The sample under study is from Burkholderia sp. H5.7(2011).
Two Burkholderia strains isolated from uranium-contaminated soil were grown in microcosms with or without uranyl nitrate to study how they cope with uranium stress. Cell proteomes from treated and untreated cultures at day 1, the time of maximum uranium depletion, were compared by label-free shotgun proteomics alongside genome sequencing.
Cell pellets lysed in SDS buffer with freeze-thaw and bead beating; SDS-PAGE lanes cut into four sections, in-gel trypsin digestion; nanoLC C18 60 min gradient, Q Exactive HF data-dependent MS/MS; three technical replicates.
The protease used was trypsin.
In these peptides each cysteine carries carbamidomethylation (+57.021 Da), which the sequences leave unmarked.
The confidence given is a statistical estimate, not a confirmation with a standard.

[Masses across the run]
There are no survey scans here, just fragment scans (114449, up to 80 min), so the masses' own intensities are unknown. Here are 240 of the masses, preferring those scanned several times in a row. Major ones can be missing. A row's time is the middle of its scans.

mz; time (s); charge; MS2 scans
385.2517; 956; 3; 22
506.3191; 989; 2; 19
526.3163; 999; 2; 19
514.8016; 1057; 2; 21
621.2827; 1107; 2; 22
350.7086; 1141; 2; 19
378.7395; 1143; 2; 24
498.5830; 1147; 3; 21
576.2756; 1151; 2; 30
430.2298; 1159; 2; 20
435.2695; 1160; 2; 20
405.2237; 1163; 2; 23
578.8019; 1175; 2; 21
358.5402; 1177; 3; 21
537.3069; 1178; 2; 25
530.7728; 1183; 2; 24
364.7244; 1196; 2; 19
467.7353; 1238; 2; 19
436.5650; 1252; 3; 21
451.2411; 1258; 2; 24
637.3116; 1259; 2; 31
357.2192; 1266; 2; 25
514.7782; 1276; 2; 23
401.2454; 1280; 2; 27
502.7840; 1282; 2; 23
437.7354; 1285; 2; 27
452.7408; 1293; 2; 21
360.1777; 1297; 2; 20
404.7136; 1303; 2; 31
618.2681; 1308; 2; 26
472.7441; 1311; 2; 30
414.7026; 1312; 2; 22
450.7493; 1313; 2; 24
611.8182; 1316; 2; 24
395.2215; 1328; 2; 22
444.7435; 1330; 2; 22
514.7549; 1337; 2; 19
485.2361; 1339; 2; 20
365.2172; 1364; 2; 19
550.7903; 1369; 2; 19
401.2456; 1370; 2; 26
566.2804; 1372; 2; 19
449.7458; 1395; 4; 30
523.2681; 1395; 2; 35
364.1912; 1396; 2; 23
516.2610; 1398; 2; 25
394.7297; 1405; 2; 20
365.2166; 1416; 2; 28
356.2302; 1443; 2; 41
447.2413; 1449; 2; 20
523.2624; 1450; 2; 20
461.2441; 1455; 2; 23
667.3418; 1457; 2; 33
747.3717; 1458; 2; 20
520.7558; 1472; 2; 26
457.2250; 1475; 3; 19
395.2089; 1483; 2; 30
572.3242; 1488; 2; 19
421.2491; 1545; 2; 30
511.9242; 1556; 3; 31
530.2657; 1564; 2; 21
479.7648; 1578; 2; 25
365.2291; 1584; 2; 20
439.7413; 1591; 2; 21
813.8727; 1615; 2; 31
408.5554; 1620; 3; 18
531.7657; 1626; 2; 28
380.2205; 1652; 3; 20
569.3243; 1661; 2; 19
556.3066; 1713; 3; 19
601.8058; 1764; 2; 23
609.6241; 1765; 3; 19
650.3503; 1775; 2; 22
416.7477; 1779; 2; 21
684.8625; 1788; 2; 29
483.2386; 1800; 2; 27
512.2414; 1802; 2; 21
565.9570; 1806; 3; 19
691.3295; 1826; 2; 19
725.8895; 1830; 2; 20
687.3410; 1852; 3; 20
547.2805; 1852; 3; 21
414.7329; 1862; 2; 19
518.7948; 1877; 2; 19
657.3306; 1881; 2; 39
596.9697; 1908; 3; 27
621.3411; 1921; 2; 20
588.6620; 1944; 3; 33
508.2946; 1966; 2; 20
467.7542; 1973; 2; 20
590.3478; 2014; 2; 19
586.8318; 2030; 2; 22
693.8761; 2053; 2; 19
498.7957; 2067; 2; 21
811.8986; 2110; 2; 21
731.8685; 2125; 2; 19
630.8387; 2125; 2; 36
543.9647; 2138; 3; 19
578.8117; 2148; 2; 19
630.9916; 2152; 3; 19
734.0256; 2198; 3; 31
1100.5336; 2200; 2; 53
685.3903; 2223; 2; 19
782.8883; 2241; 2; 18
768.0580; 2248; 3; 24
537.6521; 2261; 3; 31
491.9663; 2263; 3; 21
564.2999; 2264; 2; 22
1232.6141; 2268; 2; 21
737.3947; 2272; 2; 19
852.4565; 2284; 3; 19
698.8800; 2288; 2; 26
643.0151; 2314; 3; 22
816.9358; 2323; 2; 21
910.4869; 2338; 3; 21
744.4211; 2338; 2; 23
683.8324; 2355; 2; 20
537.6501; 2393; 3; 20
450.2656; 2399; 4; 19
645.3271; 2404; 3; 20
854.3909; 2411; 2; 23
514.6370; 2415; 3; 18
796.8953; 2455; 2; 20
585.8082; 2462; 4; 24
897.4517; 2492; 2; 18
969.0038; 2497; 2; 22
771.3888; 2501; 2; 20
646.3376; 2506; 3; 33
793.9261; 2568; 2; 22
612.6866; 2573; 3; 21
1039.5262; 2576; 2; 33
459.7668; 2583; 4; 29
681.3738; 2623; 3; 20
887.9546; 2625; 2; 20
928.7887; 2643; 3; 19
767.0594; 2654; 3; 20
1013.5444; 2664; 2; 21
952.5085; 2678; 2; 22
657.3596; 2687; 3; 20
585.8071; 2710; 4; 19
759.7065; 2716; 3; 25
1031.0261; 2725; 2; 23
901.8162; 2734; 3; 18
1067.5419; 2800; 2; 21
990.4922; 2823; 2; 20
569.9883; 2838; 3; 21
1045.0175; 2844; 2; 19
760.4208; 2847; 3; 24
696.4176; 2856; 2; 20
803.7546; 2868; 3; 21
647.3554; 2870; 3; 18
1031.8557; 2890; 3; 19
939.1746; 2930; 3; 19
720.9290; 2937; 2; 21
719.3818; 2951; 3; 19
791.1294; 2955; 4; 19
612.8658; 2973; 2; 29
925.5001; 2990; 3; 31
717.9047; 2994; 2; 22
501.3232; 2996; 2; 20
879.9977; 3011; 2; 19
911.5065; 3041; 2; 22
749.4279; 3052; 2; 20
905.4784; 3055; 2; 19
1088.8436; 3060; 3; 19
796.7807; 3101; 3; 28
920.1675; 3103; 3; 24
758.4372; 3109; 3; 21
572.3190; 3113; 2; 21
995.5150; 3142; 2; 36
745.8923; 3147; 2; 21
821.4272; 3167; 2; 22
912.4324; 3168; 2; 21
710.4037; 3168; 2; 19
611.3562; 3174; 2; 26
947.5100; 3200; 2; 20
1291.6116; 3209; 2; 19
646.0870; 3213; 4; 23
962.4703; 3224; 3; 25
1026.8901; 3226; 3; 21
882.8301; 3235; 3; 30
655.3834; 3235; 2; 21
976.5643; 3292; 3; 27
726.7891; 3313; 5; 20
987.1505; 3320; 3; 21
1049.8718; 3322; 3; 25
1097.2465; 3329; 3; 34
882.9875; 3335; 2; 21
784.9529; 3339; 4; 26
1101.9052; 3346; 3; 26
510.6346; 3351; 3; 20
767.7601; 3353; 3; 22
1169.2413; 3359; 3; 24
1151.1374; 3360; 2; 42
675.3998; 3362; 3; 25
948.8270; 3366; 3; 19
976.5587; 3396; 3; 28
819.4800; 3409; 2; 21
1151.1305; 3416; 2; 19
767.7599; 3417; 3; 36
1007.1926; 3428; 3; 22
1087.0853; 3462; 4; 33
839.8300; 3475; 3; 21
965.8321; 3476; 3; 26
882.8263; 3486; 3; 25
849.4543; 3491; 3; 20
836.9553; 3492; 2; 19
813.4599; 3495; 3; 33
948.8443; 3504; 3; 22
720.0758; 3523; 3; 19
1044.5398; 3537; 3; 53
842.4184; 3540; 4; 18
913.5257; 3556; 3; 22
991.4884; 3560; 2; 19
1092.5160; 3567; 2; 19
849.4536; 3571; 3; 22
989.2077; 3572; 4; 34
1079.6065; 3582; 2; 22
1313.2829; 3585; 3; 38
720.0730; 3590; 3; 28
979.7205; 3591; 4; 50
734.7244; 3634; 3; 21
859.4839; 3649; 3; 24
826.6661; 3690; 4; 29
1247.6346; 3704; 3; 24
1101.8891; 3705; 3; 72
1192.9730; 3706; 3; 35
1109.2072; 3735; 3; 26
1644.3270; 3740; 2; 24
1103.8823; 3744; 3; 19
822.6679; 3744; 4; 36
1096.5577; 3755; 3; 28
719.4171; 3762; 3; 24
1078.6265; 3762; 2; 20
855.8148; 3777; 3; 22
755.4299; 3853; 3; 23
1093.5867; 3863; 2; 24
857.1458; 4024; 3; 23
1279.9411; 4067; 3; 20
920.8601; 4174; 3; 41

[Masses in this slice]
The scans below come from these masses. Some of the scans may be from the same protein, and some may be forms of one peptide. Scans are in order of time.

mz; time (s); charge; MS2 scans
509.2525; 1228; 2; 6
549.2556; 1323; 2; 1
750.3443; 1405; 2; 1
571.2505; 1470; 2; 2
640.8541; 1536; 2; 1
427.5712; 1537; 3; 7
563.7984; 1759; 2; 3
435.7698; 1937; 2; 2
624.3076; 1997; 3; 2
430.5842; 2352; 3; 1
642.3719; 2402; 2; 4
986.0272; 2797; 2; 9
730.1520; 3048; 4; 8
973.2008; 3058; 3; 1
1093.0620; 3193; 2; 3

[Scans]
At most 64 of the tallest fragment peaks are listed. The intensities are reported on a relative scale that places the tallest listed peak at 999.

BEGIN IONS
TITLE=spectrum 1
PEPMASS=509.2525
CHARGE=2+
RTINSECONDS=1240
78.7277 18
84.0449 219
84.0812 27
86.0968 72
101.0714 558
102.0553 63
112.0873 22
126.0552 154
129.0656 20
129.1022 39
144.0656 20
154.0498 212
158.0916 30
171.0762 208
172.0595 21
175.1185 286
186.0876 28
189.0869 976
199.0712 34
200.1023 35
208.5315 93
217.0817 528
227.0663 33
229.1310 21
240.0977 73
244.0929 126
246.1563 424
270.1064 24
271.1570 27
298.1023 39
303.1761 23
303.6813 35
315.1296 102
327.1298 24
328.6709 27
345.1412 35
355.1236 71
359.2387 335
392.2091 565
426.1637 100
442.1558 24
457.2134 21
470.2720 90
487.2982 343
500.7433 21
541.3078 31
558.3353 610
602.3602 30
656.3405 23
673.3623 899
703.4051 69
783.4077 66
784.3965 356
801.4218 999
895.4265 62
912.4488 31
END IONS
Rank 1: SEQDAQIAR
ID confidence: 0.99
Alternatives: none close
Marked peaks:
* 801.4218 = y7
* 189.0869 = a2
* 673.3623 = y6
* 558.3353 = y5
* 392.2091 = y7-H2O++
* 101.0714 = imm. Q
* 217.0817 = b2
* 246.1563 = y2
* 784.3965 = y7-NH3
* 487.2982 = y4
* 359.2387 = y3
* 175.1185 = y1
* 84.0449 = imm. E-H2O
* 244.0929 = internal QD
* 315.1296 = internal QDA
* 470.2720 = y4-NH3
* 86.0968 = imm. L/I
* 783.4077 = y7-H2O
* 102.0553 = imm. E
* 200.1023 = internal AQ
* 345.1412 = b3
* 199.0712 = b2-H2O
* 541.3078 = y5-NH3
* 912.4488 = y8-H2O
* 158.0916 = y1-NH3
* 328.6709 = y6-NH3++
* 271.1570 = y5-NH3++
* 442.1558 = b4-H2O
* 327.1298 = b3-H2O
* 656.3405 = y6-NH3
* 112.0873 = imm. R-NH3
* 500.7433 = parent-NH3++
* 229.1310 = y2-NH3

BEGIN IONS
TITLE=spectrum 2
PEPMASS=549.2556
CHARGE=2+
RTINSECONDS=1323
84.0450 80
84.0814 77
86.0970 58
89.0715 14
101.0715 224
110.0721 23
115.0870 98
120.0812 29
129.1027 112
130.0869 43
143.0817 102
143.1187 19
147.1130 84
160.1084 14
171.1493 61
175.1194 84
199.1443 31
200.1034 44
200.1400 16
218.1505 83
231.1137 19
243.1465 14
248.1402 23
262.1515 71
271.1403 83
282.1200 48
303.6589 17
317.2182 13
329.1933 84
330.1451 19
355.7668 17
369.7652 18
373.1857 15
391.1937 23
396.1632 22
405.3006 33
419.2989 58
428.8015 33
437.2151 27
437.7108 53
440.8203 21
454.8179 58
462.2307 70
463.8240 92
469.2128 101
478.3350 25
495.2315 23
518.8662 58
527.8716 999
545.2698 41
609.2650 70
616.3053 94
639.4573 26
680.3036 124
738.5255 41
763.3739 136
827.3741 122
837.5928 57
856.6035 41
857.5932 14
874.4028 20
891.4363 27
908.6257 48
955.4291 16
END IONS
Rank 1: AAQYAMAESR
ID confidence: 0.99
Alternatives: none close
Marked peaks:
* 101.0715 = imm. Q
* 827.3741 = y7
* 143.0817 = b2
* 469.2128 = y8-H2O++
* 115.0870 = a2
* 175.1194 = y1
* 271.1403 = b3
* 84.0450 = imm. E-H2O
* 262.1515 = y2
* 462.2307 = y4
* 391.1937 = y3
* 955.4291 = y8
* 373.1857 = y3-H2O
* 243.1465 = a3

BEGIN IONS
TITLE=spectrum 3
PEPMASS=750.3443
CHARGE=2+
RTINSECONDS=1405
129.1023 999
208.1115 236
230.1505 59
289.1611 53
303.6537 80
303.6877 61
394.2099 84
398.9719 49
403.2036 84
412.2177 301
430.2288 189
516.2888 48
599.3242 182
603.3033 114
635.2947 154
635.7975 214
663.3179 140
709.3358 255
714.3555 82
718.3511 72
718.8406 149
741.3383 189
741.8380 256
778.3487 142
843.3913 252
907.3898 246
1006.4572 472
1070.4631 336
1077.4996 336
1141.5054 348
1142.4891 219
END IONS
Rank 1: ETKAYEDM[+15.9949]INGGR
ID confidence: 0.99
Alternatives: none close
Marked peaks:
* 1006.4572 = y9-CH4SO
* 1141.5054 = y10
* 1077.4996 = y10-CH4SO
* 1070.4631 = y9
* 412.2177 = b4-H2O
* 741.8380 = parent-NH3++
* 843.3913 = y8-CH4SO
* 907.3898 = y8
* 635.7975 = y11++ M+1
* 741.3383 = parent-H2O++
* 430.2288 = b4
* 599.3242 = y6-CH4SO
* 635.2947 = y11++
* 778.3487 = y7
* 663.3179 = y6
* 403.2036 = y4
* 714.3555 = y7-CH4SO
* 289.1611 = y3
* 516.2888 = y5

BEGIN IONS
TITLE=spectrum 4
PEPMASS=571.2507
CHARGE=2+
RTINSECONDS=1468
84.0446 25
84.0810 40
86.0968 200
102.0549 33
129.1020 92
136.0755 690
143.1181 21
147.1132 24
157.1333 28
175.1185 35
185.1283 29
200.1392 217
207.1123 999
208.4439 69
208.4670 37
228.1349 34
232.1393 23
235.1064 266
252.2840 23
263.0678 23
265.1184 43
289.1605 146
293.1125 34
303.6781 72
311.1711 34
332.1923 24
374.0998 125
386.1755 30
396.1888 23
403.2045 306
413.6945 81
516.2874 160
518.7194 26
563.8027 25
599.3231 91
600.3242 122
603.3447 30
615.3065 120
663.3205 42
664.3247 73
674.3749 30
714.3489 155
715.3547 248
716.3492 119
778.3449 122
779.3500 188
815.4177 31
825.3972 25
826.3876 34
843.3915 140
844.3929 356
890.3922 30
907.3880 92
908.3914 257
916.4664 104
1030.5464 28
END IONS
Compared with scan 3, this peptide measures about 358.19 Da lighter. The peaks in common include that scan's y3, y4, y5, y6, y7 and y8.
Rank 1: AYEDM[+15.9949]INGGR
ID confidence: 0.99
Alternatives: none close
Marked peaks:
* 207.1123 = a2
* 136.0755 = imm. Y
* 403.2045 = y4
* 235.1064 = b2
* 200.1392 = internal IN-CO
* 86.0968 = imm. L/I
* 516.2874 = y5
* 714.3489 = y7-CH4SO
* 289.1605 = y3
* 843.3915 = y8-CH4SO
* 778.3449 = y7
* 907.3880 = y8
* 599.3231 = y6-CH4SO
* 265.1184 = internal YE-CO
* 663.3205 = y6
* 175.1185 = y1
* 228.1349 = internal IN
* 293.1125 = internal YE
* 102.0549 = imm. E
* 386.1755 = y4-NH3
* 84.0446 = imm. E-H2O
* 232.1393 = y2
* 263.0678 = internal DM[+15.9949]

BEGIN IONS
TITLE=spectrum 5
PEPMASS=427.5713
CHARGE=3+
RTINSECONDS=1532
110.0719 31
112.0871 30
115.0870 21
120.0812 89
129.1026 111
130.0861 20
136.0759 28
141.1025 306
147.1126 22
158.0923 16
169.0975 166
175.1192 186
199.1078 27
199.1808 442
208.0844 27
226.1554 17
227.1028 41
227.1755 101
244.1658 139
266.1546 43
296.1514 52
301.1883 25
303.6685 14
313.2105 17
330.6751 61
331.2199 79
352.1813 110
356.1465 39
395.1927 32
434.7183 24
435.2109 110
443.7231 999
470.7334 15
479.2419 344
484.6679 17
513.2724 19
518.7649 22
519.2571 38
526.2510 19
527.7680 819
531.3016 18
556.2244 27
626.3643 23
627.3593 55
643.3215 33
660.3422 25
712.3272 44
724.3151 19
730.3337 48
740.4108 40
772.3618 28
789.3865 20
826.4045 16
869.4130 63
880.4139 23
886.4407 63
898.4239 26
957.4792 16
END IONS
Rank 1: LLPAPEEAERR
ID confidence: 0.99
Alternatives: none close
Marked peaks:
* 443.7231 = y7++
* 527.7680 = y9++
* 199.1808 = a2
* 479.2419 = y8++
* 141.1025 = internal PA-CO
* 175.1192 = y1
* 169.0975 = internal PA
* 352.1813 = y9+++
* 435.2109 = y7-NH3++
* 227.1755 = b2
* 331.2199 = y2
* 886.4407 = y7
* 869.4130 = y7-NH3
* 330.6751 = y5++
* 712.3272 = internal PEEAER
* 266.1546 = y4++
* 227.1028 = internal PE
* 356.1465 = internal PEE
* 519.2571 = y9-NH3++
* 643.3215 = y5-NH3
* 395.1927 = y6++
* 112.0871 = imm. R-NH3
* 772.3618 = y6-NH3
* 199.1078 = internal PE-CO
* 556.2244 = internal PEEAE
* 660.3422 = y5
* 434.7183 = y7-H2O++
* 518.7649 = y9-H2O++
* 789.3865 = y6
* 531.3016 = y4
* 313.2105 = y2-H2O
* 957.4792 = y8
* 158.0923 = y1-NH3
* 470.7334 = y8-NH3++

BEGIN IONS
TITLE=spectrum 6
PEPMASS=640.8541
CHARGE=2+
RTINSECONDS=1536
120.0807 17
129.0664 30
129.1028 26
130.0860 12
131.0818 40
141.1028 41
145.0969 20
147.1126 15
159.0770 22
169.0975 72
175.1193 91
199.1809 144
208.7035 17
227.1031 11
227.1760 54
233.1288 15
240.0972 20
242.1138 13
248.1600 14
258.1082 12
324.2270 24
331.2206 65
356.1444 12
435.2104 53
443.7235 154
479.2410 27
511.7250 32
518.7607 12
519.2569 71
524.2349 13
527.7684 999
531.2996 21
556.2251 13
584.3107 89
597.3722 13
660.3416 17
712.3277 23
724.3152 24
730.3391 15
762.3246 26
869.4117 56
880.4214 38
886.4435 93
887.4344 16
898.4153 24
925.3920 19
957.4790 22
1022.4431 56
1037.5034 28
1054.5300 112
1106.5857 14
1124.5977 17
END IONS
The same neutral mass as scan 5, in a different charge state and at about the same time. Recurring here: scan 5's y2, y4, y5, y7, y7++, y8, y8++ and y9++.
Rank 1: LLPAPEEAERR
ID confidence: 0.99
Alternatives: none close
Marked peaks:
* 527.7684 = y9++
* 443.7235 = y7++
* 199.1809 = a2
* 1054.5300 = y9
* 886.4435 = y7
* 175.1193 = y1
* 584.3107 = y10++
* 169.0975 = internal PA
* 519.2569 = y9-NH3++
* 331.2206 = y2
* 869.4117 = y7-NH3
* 227.1760 = b2
* 435.2104 = y7-NH3++
* 141.1028 = internal PA-CO
* 1037.5034 = y9-NH3
* 479.2410 = y8++
* 324.2270 = b3
* 712.3277 = internal PEEAER
* 957.4790 = y8
* 531.2996 = y4
* 660.3416 = y5
* 1106.5857 = b10
* 524.2349 = internal PAPEE
* 556.2251 = internal PEEAE
* 356.1444 = internal PEE
* 518.7607 = y9-H2O++
* 227.1031 = internal PE

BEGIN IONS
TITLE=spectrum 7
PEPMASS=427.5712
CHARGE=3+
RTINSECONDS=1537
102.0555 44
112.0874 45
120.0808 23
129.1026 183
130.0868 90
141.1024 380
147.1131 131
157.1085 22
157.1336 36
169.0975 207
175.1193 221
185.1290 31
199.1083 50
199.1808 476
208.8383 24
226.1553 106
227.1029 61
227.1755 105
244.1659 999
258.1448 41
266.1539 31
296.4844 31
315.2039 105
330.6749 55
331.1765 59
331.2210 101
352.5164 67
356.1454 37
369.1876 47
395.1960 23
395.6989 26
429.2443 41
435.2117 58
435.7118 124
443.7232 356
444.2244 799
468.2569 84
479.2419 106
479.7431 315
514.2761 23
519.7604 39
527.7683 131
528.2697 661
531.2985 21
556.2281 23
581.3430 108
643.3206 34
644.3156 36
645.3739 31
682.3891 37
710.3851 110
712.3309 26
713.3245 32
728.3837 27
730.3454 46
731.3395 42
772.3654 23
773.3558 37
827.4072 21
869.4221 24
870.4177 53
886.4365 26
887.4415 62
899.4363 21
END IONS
The same precursor as scan 5 and at about the same time. Recurring here: that scan's y4, y4++, y5++, y6++, y7, y7++, y8++ and y9++.
Rank 1: LLPAPEEAERR
ID confidence: 0.99
Alternatives: none close
Marked peaks:
* 199.1808 = a2
* 443.7232 = y7++
* 175.1193 = y1
* 527.7683 = y9++
* 479.2419 = y8++
* 227.1755 = b2
* 331.2210 = y2
* 435.2117 = y7-NH3++
* 330.6749 = y5++
* 112.0874 = imm. R-NH3
* 102.0555 = imm. E
* 356.1454 = internal PEE
* 643.3206 = y5-NH3
* 266.1539 = y4++
* 712.3309 = internal PEEAER
* 886.4365 = y7
* 772.3654 = y6-NH3
* 556.2281 = internal PEEAE
* 514.2761 = y4-NH3
* 395.1960 = y6++
* 157.1085 = y1-H2O
* 531.2985 = y4

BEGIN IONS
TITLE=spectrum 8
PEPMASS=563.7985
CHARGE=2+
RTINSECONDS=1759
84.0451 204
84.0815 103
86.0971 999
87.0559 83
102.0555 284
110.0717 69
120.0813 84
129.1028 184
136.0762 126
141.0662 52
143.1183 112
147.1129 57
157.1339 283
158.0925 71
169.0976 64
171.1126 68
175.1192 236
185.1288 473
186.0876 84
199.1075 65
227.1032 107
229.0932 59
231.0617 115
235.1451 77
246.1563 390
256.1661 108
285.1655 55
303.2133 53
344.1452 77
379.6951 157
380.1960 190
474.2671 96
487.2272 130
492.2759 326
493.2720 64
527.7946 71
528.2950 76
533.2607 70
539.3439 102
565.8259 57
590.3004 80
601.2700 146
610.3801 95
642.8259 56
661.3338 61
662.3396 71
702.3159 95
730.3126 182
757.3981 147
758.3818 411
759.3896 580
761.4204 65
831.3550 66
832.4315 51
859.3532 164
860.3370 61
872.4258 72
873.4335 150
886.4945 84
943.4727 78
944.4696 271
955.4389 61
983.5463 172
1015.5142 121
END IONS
Rank 1: IAANPADLDAR
ID confidence: 0.99
Alternatives: none close
Marked peaks:
* 86.0971 = imm. L/I
* 185.1288 = b2
* 246.1563 = y2
* 157.1339 = a2
* 175.1192 = y1
* 256.1661 = b3
* 474.2671 = y4
* 87.0559 = imm. N
* 344.1452 = internal DLD
* 158.0925 = y1-NH3

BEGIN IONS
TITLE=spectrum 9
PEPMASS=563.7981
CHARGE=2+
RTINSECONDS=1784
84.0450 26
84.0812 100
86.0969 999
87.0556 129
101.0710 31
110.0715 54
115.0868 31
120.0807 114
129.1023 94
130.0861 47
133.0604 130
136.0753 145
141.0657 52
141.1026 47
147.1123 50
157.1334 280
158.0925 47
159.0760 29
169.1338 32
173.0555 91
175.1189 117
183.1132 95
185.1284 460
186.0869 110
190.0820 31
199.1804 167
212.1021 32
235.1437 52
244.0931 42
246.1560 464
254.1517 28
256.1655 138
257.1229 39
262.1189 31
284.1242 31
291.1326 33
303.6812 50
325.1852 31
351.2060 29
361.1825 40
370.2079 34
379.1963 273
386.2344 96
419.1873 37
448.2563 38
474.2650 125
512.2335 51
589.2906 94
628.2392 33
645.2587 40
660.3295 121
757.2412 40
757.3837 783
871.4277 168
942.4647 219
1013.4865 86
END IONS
Same precursor as scan 8 and at about the same time. Recurring here: that scan's b2, b3, y1, y2 and y4.
Rank 1: IAANPADLDAR
ID confidence: 0.99
Alternatives: none close
Marked peaks:
* 86.0969 = imm. L/I
* 757.3837 = y7
* 246.1560 = y2
* 185.1284 = b2
* 157.1334 = a2
* 379.1963 = y7++
* 942.4647 = y9
* 871.4277 = y8
* 256.1655 = b3
* 87.0556 = imm. N
* 474.2650 = y4
* 660.3295 = y6
* 175.1189 = y1
* 186.0869 = internal AN
* 589.2906 = y5
* 512.2335 = internal PADLD
* 158.0925 = y1-NH3
* 361.1825 = y3
* 257.1229 = internal AAN
* 370.2079 = b4
* 212.1021 = internal NP
* 284.1242 = internal PAD

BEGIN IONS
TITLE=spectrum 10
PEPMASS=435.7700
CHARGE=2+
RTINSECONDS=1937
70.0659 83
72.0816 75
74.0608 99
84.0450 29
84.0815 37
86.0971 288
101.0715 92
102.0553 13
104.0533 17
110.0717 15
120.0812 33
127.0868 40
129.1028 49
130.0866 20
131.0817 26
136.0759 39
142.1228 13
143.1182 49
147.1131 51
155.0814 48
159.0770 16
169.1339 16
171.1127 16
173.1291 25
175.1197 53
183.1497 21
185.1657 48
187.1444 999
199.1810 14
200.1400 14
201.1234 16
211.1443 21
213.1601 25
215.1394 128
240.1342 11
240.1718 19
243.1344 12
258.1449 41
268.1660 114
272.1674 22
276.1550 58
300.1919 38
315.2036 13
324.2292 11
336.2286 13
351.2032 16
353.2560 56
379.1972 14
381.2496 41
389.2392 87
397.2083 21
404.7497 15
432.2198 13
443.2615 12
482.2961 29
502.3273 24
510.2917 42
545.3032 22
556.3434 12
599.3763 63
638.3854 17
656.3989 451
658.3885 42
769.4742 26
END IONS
Rank 1: TLGPLLEK
ID confidence: 0.99
Alternatives: none close
Marked peaks:
* 187.1444 = a2
* 656.3989 = y6
* 86.0971 = imm. L/I
* 215.1394 = b2
* 268.1660 = internal LGP
* 74.0608 = a1
* 389.2392 = y3
* 70.0659 = imm. P
* 599.3763 = y5
* 276.1550 = y2
* 147.1131 = y1
* 143.1182 = internal LG-CO
* 129.1028 = y1-H2O
* 155.0814 = internal GP
* 258.1449 = y2-H2O
* 381.2496 = internal LGPL
* 127.0868 = internal GP-CO
* 300.1919 = y5++
* 84.0815 = imm. K-NH3
* 482.2961 = b5
* 84.0450 = imm. E-H2O
* 769.4742 = y7
* 502.3273 = y4
* 183.1497 = internal PL-CO
* 211.1443 = internal PL
* 130.0866 = y1-NH3
* 638.3854 = y6-H2O
* 171.1127 = internal LG
* 351.2032 = b4-H2O
* 102.0553 = imm. E
* 243.1344 = internal LE
* 324.2292 = internal PLL

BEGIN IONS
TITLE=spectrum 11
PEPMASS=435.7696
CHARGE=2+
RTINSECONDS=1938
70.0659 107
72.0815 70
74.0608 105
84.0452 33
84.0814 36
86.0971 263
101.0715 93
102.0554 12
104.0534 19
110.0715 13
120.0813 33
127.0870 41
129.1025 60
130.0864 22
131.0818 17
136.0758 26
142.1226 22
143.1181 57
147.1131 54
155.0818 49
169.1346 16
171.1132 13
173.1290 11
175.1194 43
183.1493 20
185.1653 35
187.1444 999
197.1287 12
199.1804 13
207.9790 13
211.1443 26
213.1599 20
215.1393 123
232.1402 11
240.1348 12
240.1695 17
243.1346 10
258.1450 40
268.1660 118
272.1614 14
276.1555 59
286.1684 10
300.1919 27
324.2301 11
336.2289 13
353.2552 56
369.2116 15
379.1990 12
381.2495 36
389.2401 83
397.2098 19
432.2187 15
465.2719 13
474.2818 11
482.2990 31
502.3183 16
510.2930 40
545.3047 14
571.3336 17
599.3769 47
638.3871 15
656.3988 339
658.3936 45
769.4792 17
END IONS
Same precursor as scan 10 and at about the same time. Recurring here: that scan's b5, y1, y2, y3, y5, y5++, y6 and y7.
Rank 1: TLGPLLEK
ID confidence: 0.99
Alternatives: none close
Marked peaks:
* 187.1444 = a2
* 656.3988 = y6
* 86.0971 = imm. L/I
* 215.1393 = b2
* 268.1660 = internal LGP
* 70.0659 = imm. P
* 74.0608 = a1
* 389.2401 = y3
* 129.1025 = y1-H2O
* 276.1555 = y2
* 143.1181 = internal LG-CO
* 147.1131 = y1
* 155.0818 = internal GP
* 599.3769 = y5
* 127.0870 = internal GP-CO
* 258.1450 = y2-H2O
* 84.0814 = imm. K-NH3
* 381.2495 = internal LGPL
* 84.0452 = imm. E-H2O
* 482.2990 = b5
* 300.1919 = y5++
* 211.1443 = internal PL
* 130.0864 = y1-NH3
* 183.1493 = internal PL-CO
* 769.4792 = y7
* 369.2116 = b4
* 638.3871 = y6-H2O
* 272.1614 = b3
* 171.1132 = internal LG
* 197.1287 = b2-H2O
* 102.0554 = imm. E
* 324.2301 = internal PLL
* 243.1346 = internal LE

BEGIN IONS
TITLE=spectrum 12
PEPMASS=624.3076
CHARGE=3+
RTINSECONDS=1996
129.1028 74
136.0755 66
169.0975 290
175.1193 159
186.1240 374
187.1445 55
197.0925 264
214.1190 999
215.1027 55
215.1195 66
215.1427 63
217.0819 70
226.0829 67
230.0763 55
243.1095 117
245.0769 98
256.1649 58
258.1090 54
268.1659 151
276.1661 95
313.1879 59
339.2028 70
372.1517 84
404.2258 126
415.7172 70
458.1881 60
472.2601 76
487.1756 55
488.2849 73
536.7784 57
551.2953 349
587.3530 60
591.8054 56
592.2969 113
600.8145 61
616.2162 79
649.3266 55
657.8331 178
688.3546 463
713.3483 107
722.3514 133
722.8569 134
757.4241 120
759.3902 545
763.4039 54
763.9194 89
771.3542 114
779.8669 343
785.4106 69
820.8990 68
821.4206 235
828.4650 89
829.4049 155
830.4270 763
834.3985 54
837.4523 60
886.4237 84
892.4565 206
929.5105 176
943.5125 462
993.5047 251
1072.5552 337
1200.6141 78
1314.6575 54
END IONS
Rank 1: VNVDENQELAAHFQTR
ID confidence: 0.99
Alternatives: none close
Marked peaks:
* 214.1190 = b2
* 830.4270 = y7
* 759.3902 = y6
* 688.3546 = y5
* 943.5125 = y8
* 186.1240 = a2
* 551.2953 = y4
* 779.8669 = y13++
* 1072.5552 = y9
* 197.0925 = b2-NH3
* 657.8331 = y11++
* 175.1193 = y1
* 829.4049 = y14++
* 722.8569 = y12++ M+1
* 722.3514 = y12++
* 404.2258 = y3
* 243.1095 = internal NQ
* 771.3542 = y13-NH3++
* 592.2969 = y10-NH3++
* 713.3483 = y12-H2O++
* 245.0769 = internal DE
* 276.1661 = y2
* 886.4237 = y15++
* 372.1517 = internal ENQ
* 1200.6141 = y10
* 472.2601 = y8++
* 217.0819 = internal DE-CO
* 415.7172 = y7++
* 600.8145 = y10++
* 458.1881 = internal NVDE
* 313.1879 = b3
* 256.1649 = internal LAA
* 536.7784 = y9++
* 591.8054 = y10-H2O++
* 487.1756 = internal DENQ
* 215.1027 = internal VD
* 1314.6575 = y11
* 258.1090 = internal QE

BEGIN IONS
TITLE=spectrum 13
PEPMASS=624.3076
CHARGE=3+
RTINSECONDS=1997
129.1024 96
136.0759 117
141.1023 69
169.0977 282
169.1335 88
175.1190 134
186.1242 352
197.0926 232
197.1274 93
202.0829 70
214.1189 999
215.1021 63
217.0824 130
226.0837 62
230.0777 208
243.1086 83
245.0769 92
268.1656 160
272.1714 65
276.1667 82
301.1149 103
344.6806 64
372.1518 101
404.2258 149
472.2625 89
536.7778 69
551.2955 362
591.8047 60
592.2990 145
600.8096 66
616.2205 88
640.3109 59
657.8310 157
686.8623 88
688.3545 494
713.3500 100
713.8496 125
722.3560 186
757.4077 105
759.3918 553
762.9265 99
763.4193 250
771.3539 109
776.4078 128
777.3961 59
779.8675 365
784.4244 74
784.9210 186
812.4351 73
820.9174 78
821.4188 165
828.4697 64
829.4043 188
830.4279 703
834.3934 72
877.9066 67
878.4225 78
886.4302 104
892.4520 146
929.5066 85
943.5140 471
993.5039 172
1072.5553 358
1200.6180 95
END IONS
The same precursor as scan 12 and at about the same time. Shared peaks include that scan's y9++, y10, y10++, y11++, y12++, y13++, y14++ and y15++.
Rank 1: VNVDENQELAAHFQTR
ID confidence: 0.99
Alternatives: none close
Marked peaks:
* 214.1189 = b2
* 830.4279 = y7
* 759.3918 = y6
* 688.3545 = y5
* 943.5140 = y8
* 779.8675 = y13++
* 551.2955 = y4
* 1072.5553 = y9
* 186.1242 = a2
* 197.0926 = b2-NH3
* 829.4043 = y14++
* 722.3560 = y12++
* 657.8310 = y11++
* 404.2258 = y3
* 592.2990 = y10-NH3++
* 175.1190 = y1
* 217.0824 = internal DE-CO
* 713.8496 = y12-H2O++ M+1
* 771.3539 = y13-NH3++
* 886.4302 = y15++
* 372.1518 = internal ENQ
* 713.3500 = y12-H2O++
* 1200.6180 = y10
* 245.0769 = internal DE
* 472.2625 = y8++
* 243.1086 = internal NQ
* 276.1667 = y2
* 536.7778 = y9++
* 877.9066 = y15-NH3++
* 600.8096 = y10++
* 344.6806 = y5++
* 215.1021 = internal VD
* 591.8047 = y10-H2O++

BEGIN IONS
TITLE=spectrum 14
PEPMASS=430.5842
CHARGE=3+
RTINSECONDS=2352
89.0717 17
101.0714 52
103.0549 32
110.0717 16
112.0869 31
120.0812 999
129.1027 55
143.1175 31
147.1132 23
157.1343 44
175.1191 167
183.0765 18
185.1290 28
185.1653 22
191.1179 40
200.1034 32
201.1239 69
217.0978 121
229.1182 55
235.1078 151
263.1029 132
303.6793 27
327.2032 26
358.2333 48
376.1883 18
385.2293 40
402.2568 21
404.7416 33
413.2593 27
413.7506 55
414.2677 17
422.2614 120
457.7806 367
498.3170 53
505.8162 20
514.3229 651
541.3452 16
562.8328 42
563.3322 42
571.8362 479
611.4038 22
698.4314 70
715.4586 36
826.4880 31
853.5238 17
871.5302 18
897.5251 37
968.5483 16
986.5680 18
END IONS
Rank 1: FDLAQSLIARR
ID confidence: 0.99
Alternatives: none close
Marked peaks:
* 120.0812 = imm. F
* 514.3229 = y9++
* 571.8362 = y10++
* 457.7806 = y8++
* 175.1191 = y1
* 235.1078 = a2
* 263.1029 = b2
* 422.2614 = y7++
* 698.4314 = y6-NH3
* 201.1239 = internal SL
* 229.1182 = internal DL
* 413.7506 = y7-NH3++
* 498.3170 = y4-NH3
* 101.0714 = imm. Q
* 358.2333 = y6++
* 157.1343 = internal LA-CO
* 563.3322 = y10-H2O++ M+1
* 562.8328 = y10-H2O++
* 385.2293 = y3-NH3
* 897.5251 = y8-NH3
* 715.4586 = y6
* 200.1034 = internal AQ
* 112.0869 = imm. R-NH3
* 826.4880 = y7-NH3
* 185.1290 = internal LA
* 413.2593 = y7-H2O++
* 611.4038 = y5-NH3
* 402.2568 = y3
* 376.1883 = b3

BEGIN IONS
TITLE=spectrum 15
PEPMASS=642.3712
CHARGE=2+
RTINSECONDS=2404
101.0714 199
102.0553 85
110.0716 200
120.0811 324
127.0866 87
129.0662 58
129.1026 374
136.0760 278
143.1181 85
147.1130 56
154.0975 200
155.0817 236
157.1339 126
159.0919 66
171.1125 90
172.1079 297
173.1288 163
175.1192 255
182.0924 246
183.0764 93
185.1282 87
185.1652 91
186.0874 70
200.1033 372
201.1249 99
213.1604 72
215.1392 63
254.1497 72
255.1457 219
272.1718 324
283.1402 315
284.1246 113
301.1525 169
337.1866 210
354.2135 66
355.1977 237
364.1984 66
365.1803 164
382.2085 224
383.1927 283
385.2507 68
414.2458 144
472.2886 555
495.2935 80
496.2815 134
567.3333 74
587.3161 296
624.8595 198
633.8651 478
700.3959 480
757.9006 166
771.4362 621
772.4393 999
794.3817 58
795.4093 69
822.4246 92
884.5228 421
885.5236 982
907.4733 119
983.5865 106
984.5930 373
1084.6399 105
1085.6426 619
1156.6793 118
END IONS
Rank 1: no peptide assigned

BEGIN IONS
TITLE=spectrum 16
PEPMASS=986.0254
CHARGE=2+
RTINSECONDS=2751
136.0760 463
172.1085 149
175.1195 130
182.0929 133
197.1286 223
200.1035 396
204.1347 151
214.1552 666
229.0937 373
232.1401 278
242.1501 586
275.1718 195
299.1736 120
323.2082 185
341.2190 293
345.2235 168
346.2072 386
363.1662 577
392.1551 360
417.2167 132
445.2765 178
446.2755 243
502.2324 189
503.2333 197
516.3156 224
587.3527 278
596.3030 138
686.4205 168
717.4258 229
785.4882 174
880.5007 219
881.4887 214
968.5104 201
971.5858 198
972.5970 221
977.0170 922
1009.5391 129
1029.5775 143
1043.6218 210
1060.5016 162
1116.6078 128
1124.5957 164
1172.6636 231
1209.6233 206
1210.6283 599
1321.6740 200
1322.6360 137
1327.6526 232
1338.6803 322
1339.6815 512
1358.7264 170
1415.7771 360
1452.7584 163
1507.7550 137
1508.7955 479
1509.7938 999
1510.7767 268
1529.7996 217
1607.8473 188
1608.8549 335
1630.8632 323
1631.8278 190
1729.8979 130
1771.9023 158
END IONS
Rank 1: none found
Several fragments fit a peptide of similar m/z: QIVTNGGEEASVVVAAVAAGK (2+, m/z 985.52): y2 204.1347, b2 242.1501, y3 275.1718, b3 341.2190, y4 346.2072, y5 445.2765, y6 516.3156, y7 587.3527, y8 686.4205, y9 785.4882, y11 971.5858

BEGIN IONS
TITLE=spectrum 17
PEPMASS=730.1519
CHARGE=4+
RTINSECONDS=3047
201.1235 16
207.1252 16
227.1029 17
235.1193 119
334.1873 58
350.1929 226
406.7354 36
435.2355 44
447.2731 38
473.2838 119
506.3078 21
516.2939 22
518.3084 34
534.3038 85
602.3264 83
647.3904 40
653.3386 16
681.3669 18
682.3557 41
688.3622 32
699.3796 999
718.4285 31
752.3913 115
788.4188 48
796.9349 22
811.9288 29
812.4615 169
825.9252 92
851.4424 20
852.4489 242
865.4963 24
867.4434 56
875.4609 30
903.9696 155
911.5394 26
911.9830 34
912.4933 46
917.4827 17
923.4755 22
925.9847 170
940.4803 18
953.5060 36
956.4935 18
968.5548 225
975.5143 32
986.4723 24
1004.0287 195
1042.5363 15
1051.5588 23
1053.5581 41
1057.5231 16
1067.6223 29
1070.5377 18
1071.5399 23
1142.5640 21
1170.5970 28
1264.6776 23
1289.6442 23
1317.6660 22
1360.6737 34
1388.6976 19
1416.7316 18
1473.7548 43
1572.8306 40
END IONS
Rank 1: SIPHVIAFADGRPVDQFVGVLPEGQLR
ID confidence: 0.99
Alternatives: none close
Marked peaks:
* 699.3796 = y6
* 852.4489 = b16++
* 350.1929 = y6++
* 968.5548 = y9
* 1004.0287 = b19++
* 925.9847 = b17++
* 812.4615 = y7
* 473.2838 = y4
* 235.1193 = internal PH
* 534.3038 = b5
* 602.3264 = y5
* 334.1873 = internal PHV
* 788.4188 = b15++
* 435.2355 = b4
* 1053.5581 = b20++
* 682.3557 = y6-NH3
* 647.3904 = b6
* 447.2731 = internal IPHV
* 406.7354 = y7++
* 518.3084 = internal PHVIA
* 975.5143 = b18++
* 718.4285 = b7
* 1067.6223 = y10
* 911.5394 = y8
* 865.4963 = b8
* 1051.5588 = b10
* 1264.6776 = b12
* 516.2939 = b5-H2O
* 506.3078 = a5
* 681.3669 = b13++
* 227.1029 = internal PE
* 207.1252 = internal PH-CO
* 201.1235 = b2

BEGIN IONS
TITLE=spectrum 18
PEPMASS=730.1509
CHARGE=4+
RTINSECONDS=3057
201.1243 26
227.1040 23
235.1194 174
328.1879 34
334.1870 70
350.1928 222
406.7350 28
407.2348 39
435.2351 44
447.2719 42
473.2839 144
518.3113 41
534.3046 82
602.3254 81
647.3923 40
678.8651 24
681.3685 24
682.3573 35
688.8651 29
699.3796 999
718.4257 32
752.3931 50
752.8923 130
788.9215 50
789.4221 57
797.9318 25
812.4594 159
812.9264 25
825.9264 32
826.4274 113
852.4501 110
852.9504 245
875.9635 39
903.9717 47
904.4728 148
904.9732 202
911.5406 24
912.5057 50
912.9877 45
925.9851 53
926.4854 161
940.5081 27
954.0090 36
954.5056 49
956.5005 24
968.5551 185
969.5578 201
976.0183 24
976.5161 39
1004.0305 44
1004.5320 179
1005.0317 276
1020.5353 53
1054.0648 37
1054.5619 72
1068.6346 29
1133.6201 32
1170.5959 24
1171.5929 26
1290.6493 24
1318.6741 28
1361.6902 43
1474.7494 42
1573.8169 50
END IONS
The same precursor as scan 17 and at about the same time. The peaks in common include that scan's y4, y5, y6, y6++, y7, y7++, y8 and y9.
Rank 1: SIPHVIAFADGRPVDQFVGVLPEGQLR
ID confidence: 0.99
Alternatives: none close
Marked peaks:
* 699.3796 = y6
* 350.1928 = y6++
* 969.5578 = y9 M+1
* 968.5551 = y9
* 235.1194 = internal PH
* 812.4594 = y7
* 473.2839 = y4
* 852.4501 = b16++
* 534.3046 = b5
* 602.3254 = y5
* 334.1870 = internal PHV
* 925.9851 = b17++
* 435.2351 = b4
* 1004.0305 = b19++
* 447.2719 = internal IPHV
* 518.3113 = internal PHVIA
* 647.3923 = b6
* 682.3573 = y6-NH3
* 718.4257 = b7
* 406.7350 = y7++
* 201.1243 = b2
* 681.3685 = b13++
* 911.5406 = y8
* 227.1040 = internal PE

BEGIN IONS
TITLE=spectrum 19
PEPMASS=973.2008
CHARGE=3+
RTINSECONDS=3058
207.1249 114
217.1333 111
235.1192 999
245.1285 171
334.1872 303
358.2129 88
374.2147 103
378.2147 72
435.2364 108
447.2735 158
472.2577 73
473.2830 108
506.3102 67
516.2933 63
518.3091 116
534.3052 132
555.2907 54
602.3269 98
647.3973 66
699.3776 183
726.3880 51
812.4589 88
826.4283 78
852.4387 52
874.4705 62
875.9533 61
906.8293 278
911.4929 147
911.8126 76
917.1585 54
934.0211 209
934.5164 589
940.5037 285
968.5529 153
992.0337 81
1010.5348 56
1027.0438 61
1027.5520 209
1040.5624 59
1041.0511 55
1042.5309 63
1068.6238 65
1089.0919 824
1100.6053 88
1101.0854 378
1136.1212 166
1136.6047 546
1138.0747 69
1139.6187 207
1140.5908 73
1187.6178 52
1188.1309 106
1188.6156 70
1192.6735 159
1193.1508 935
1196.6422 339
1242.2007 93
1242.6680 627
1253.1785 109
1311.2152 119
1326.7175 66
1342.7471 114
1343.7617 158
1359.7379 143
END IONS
Same neutral mass as scan 17, in a different charge state and at about the same time. Shared peaks include that scan's b5, b6, b16++, y4, y5, y6, y7 and y9.
Rank 1: SIPHVIAFADGRPVDQFVGVLPEGQLR
ID confidence: 0.90
Alternatives: none close
Marked peaks:
* 1242.6680 = b24-H2O++
* 1101.0854 = b21-H2O++
* 334.1872 = internal PHV
* 934.0211 = y17++
* 699.3776 = y6
* 447.2735 = internal IPHV
* 1343.7617 = y12 M+1
* 968.5529 = y9
* 534.3052 = b5
* 518.3091 = internal PHVIA
* 1342.7471 = y12
* 435.2364 = b4
* 473.2830 = y4
* 602.3269 = y5
* 812.4589 = y7
* 506.3102 = a5
* 647.3973 = b6
* 516.2933 = b5-H2O
* 1027.0438 = y19++
* 852.4387 = b16++

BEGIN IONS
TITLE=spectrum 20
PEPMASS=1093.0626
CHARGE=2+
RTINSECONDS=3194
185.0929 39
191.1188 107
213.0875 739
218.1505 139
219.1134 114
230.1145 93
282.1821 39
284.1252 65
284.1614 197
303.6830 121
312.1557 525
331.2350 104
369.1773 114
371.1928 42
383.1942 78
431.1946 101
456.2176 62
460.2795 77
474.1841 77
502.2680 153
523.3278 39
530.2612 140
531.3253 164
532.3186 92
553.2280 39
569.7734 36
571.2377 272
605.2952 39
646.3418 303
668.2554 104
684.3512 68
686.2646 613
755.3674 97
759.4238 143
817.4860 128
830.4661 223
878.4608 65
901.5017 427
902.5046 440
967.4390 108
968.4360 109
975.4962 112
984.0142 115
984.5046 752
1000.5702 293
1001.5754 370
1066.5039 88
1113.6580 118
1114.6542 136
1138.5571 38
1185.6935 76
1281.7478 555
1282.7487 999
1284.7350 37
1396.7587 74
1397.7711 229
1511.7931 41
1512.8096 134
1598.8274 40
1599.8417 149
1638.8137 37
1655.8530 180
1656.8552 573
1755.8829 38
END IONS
Rank 1: unidentified

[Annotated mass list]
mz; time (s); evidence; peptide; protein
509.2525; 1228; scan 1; SEQDAQIAR; GlcG protein (A0A0J5X167)
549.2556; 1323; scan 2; AAQYAMAESR; a variant or close relative of Thioredoxin (A0A1B4LG19)
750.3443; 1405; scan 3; ETKAYEDM[+15.9949]INGGR; GlcG protein (A0A0J5X167)
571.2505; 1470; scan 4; AYEDM[+15.9949]INGGR; GlcG protein (A0A0J5X167)
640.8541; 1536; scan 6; LLPAPEEAERR; Thioredoxin (A0A1B4LG19)
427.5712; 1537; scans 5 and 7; LLPAPEEAERR; Thioredoxin (A0A1B4LG19)
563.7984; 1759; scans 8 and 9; IAANPADLDAR; Thioredoxin (A0A1B4LG19)
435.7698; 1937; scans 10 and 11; TLGPLLEK; Thioredoxin (A0A1B4LG19)
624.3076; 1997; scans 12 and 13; VNVDENQELAAHFQTR; Thioredoxin (A0A1B4LG19)
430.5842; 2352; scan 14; FDLAQSLIARR; Thioredoxin (A0A1B4LG19)
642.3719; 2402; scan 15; unknown; -
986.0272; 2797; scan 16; unknown; -
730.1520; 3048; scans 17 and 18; SIPHVIAFADGRPVDQFVGVLPEGQLR; Thioredoxin (A0A1B4LG19)
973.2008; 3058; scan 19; SIPHVIAFADGRPVDQFVGVLPEGQLR; Thioredoxin (A0A1B4LG19)
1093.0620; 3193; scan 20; unknown; -

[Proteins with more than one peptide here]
- Scans 1, 3 and 4: 3 peptides of GlcG protein (VL15_13960, A0A0J5X167, Burkholderia cepacia). These scans cover residues 71-83 and 118-126 of its 134 residues.
- Scans 2, 5, 6, 7, 8, 9, 10, 11, 12, 13, 14, 17, 18 and 19: 7 peptides of Thioredoxin (WJ35_14200, A0A1B4LG19, Burkholderia ubonensis) or of its close relatives.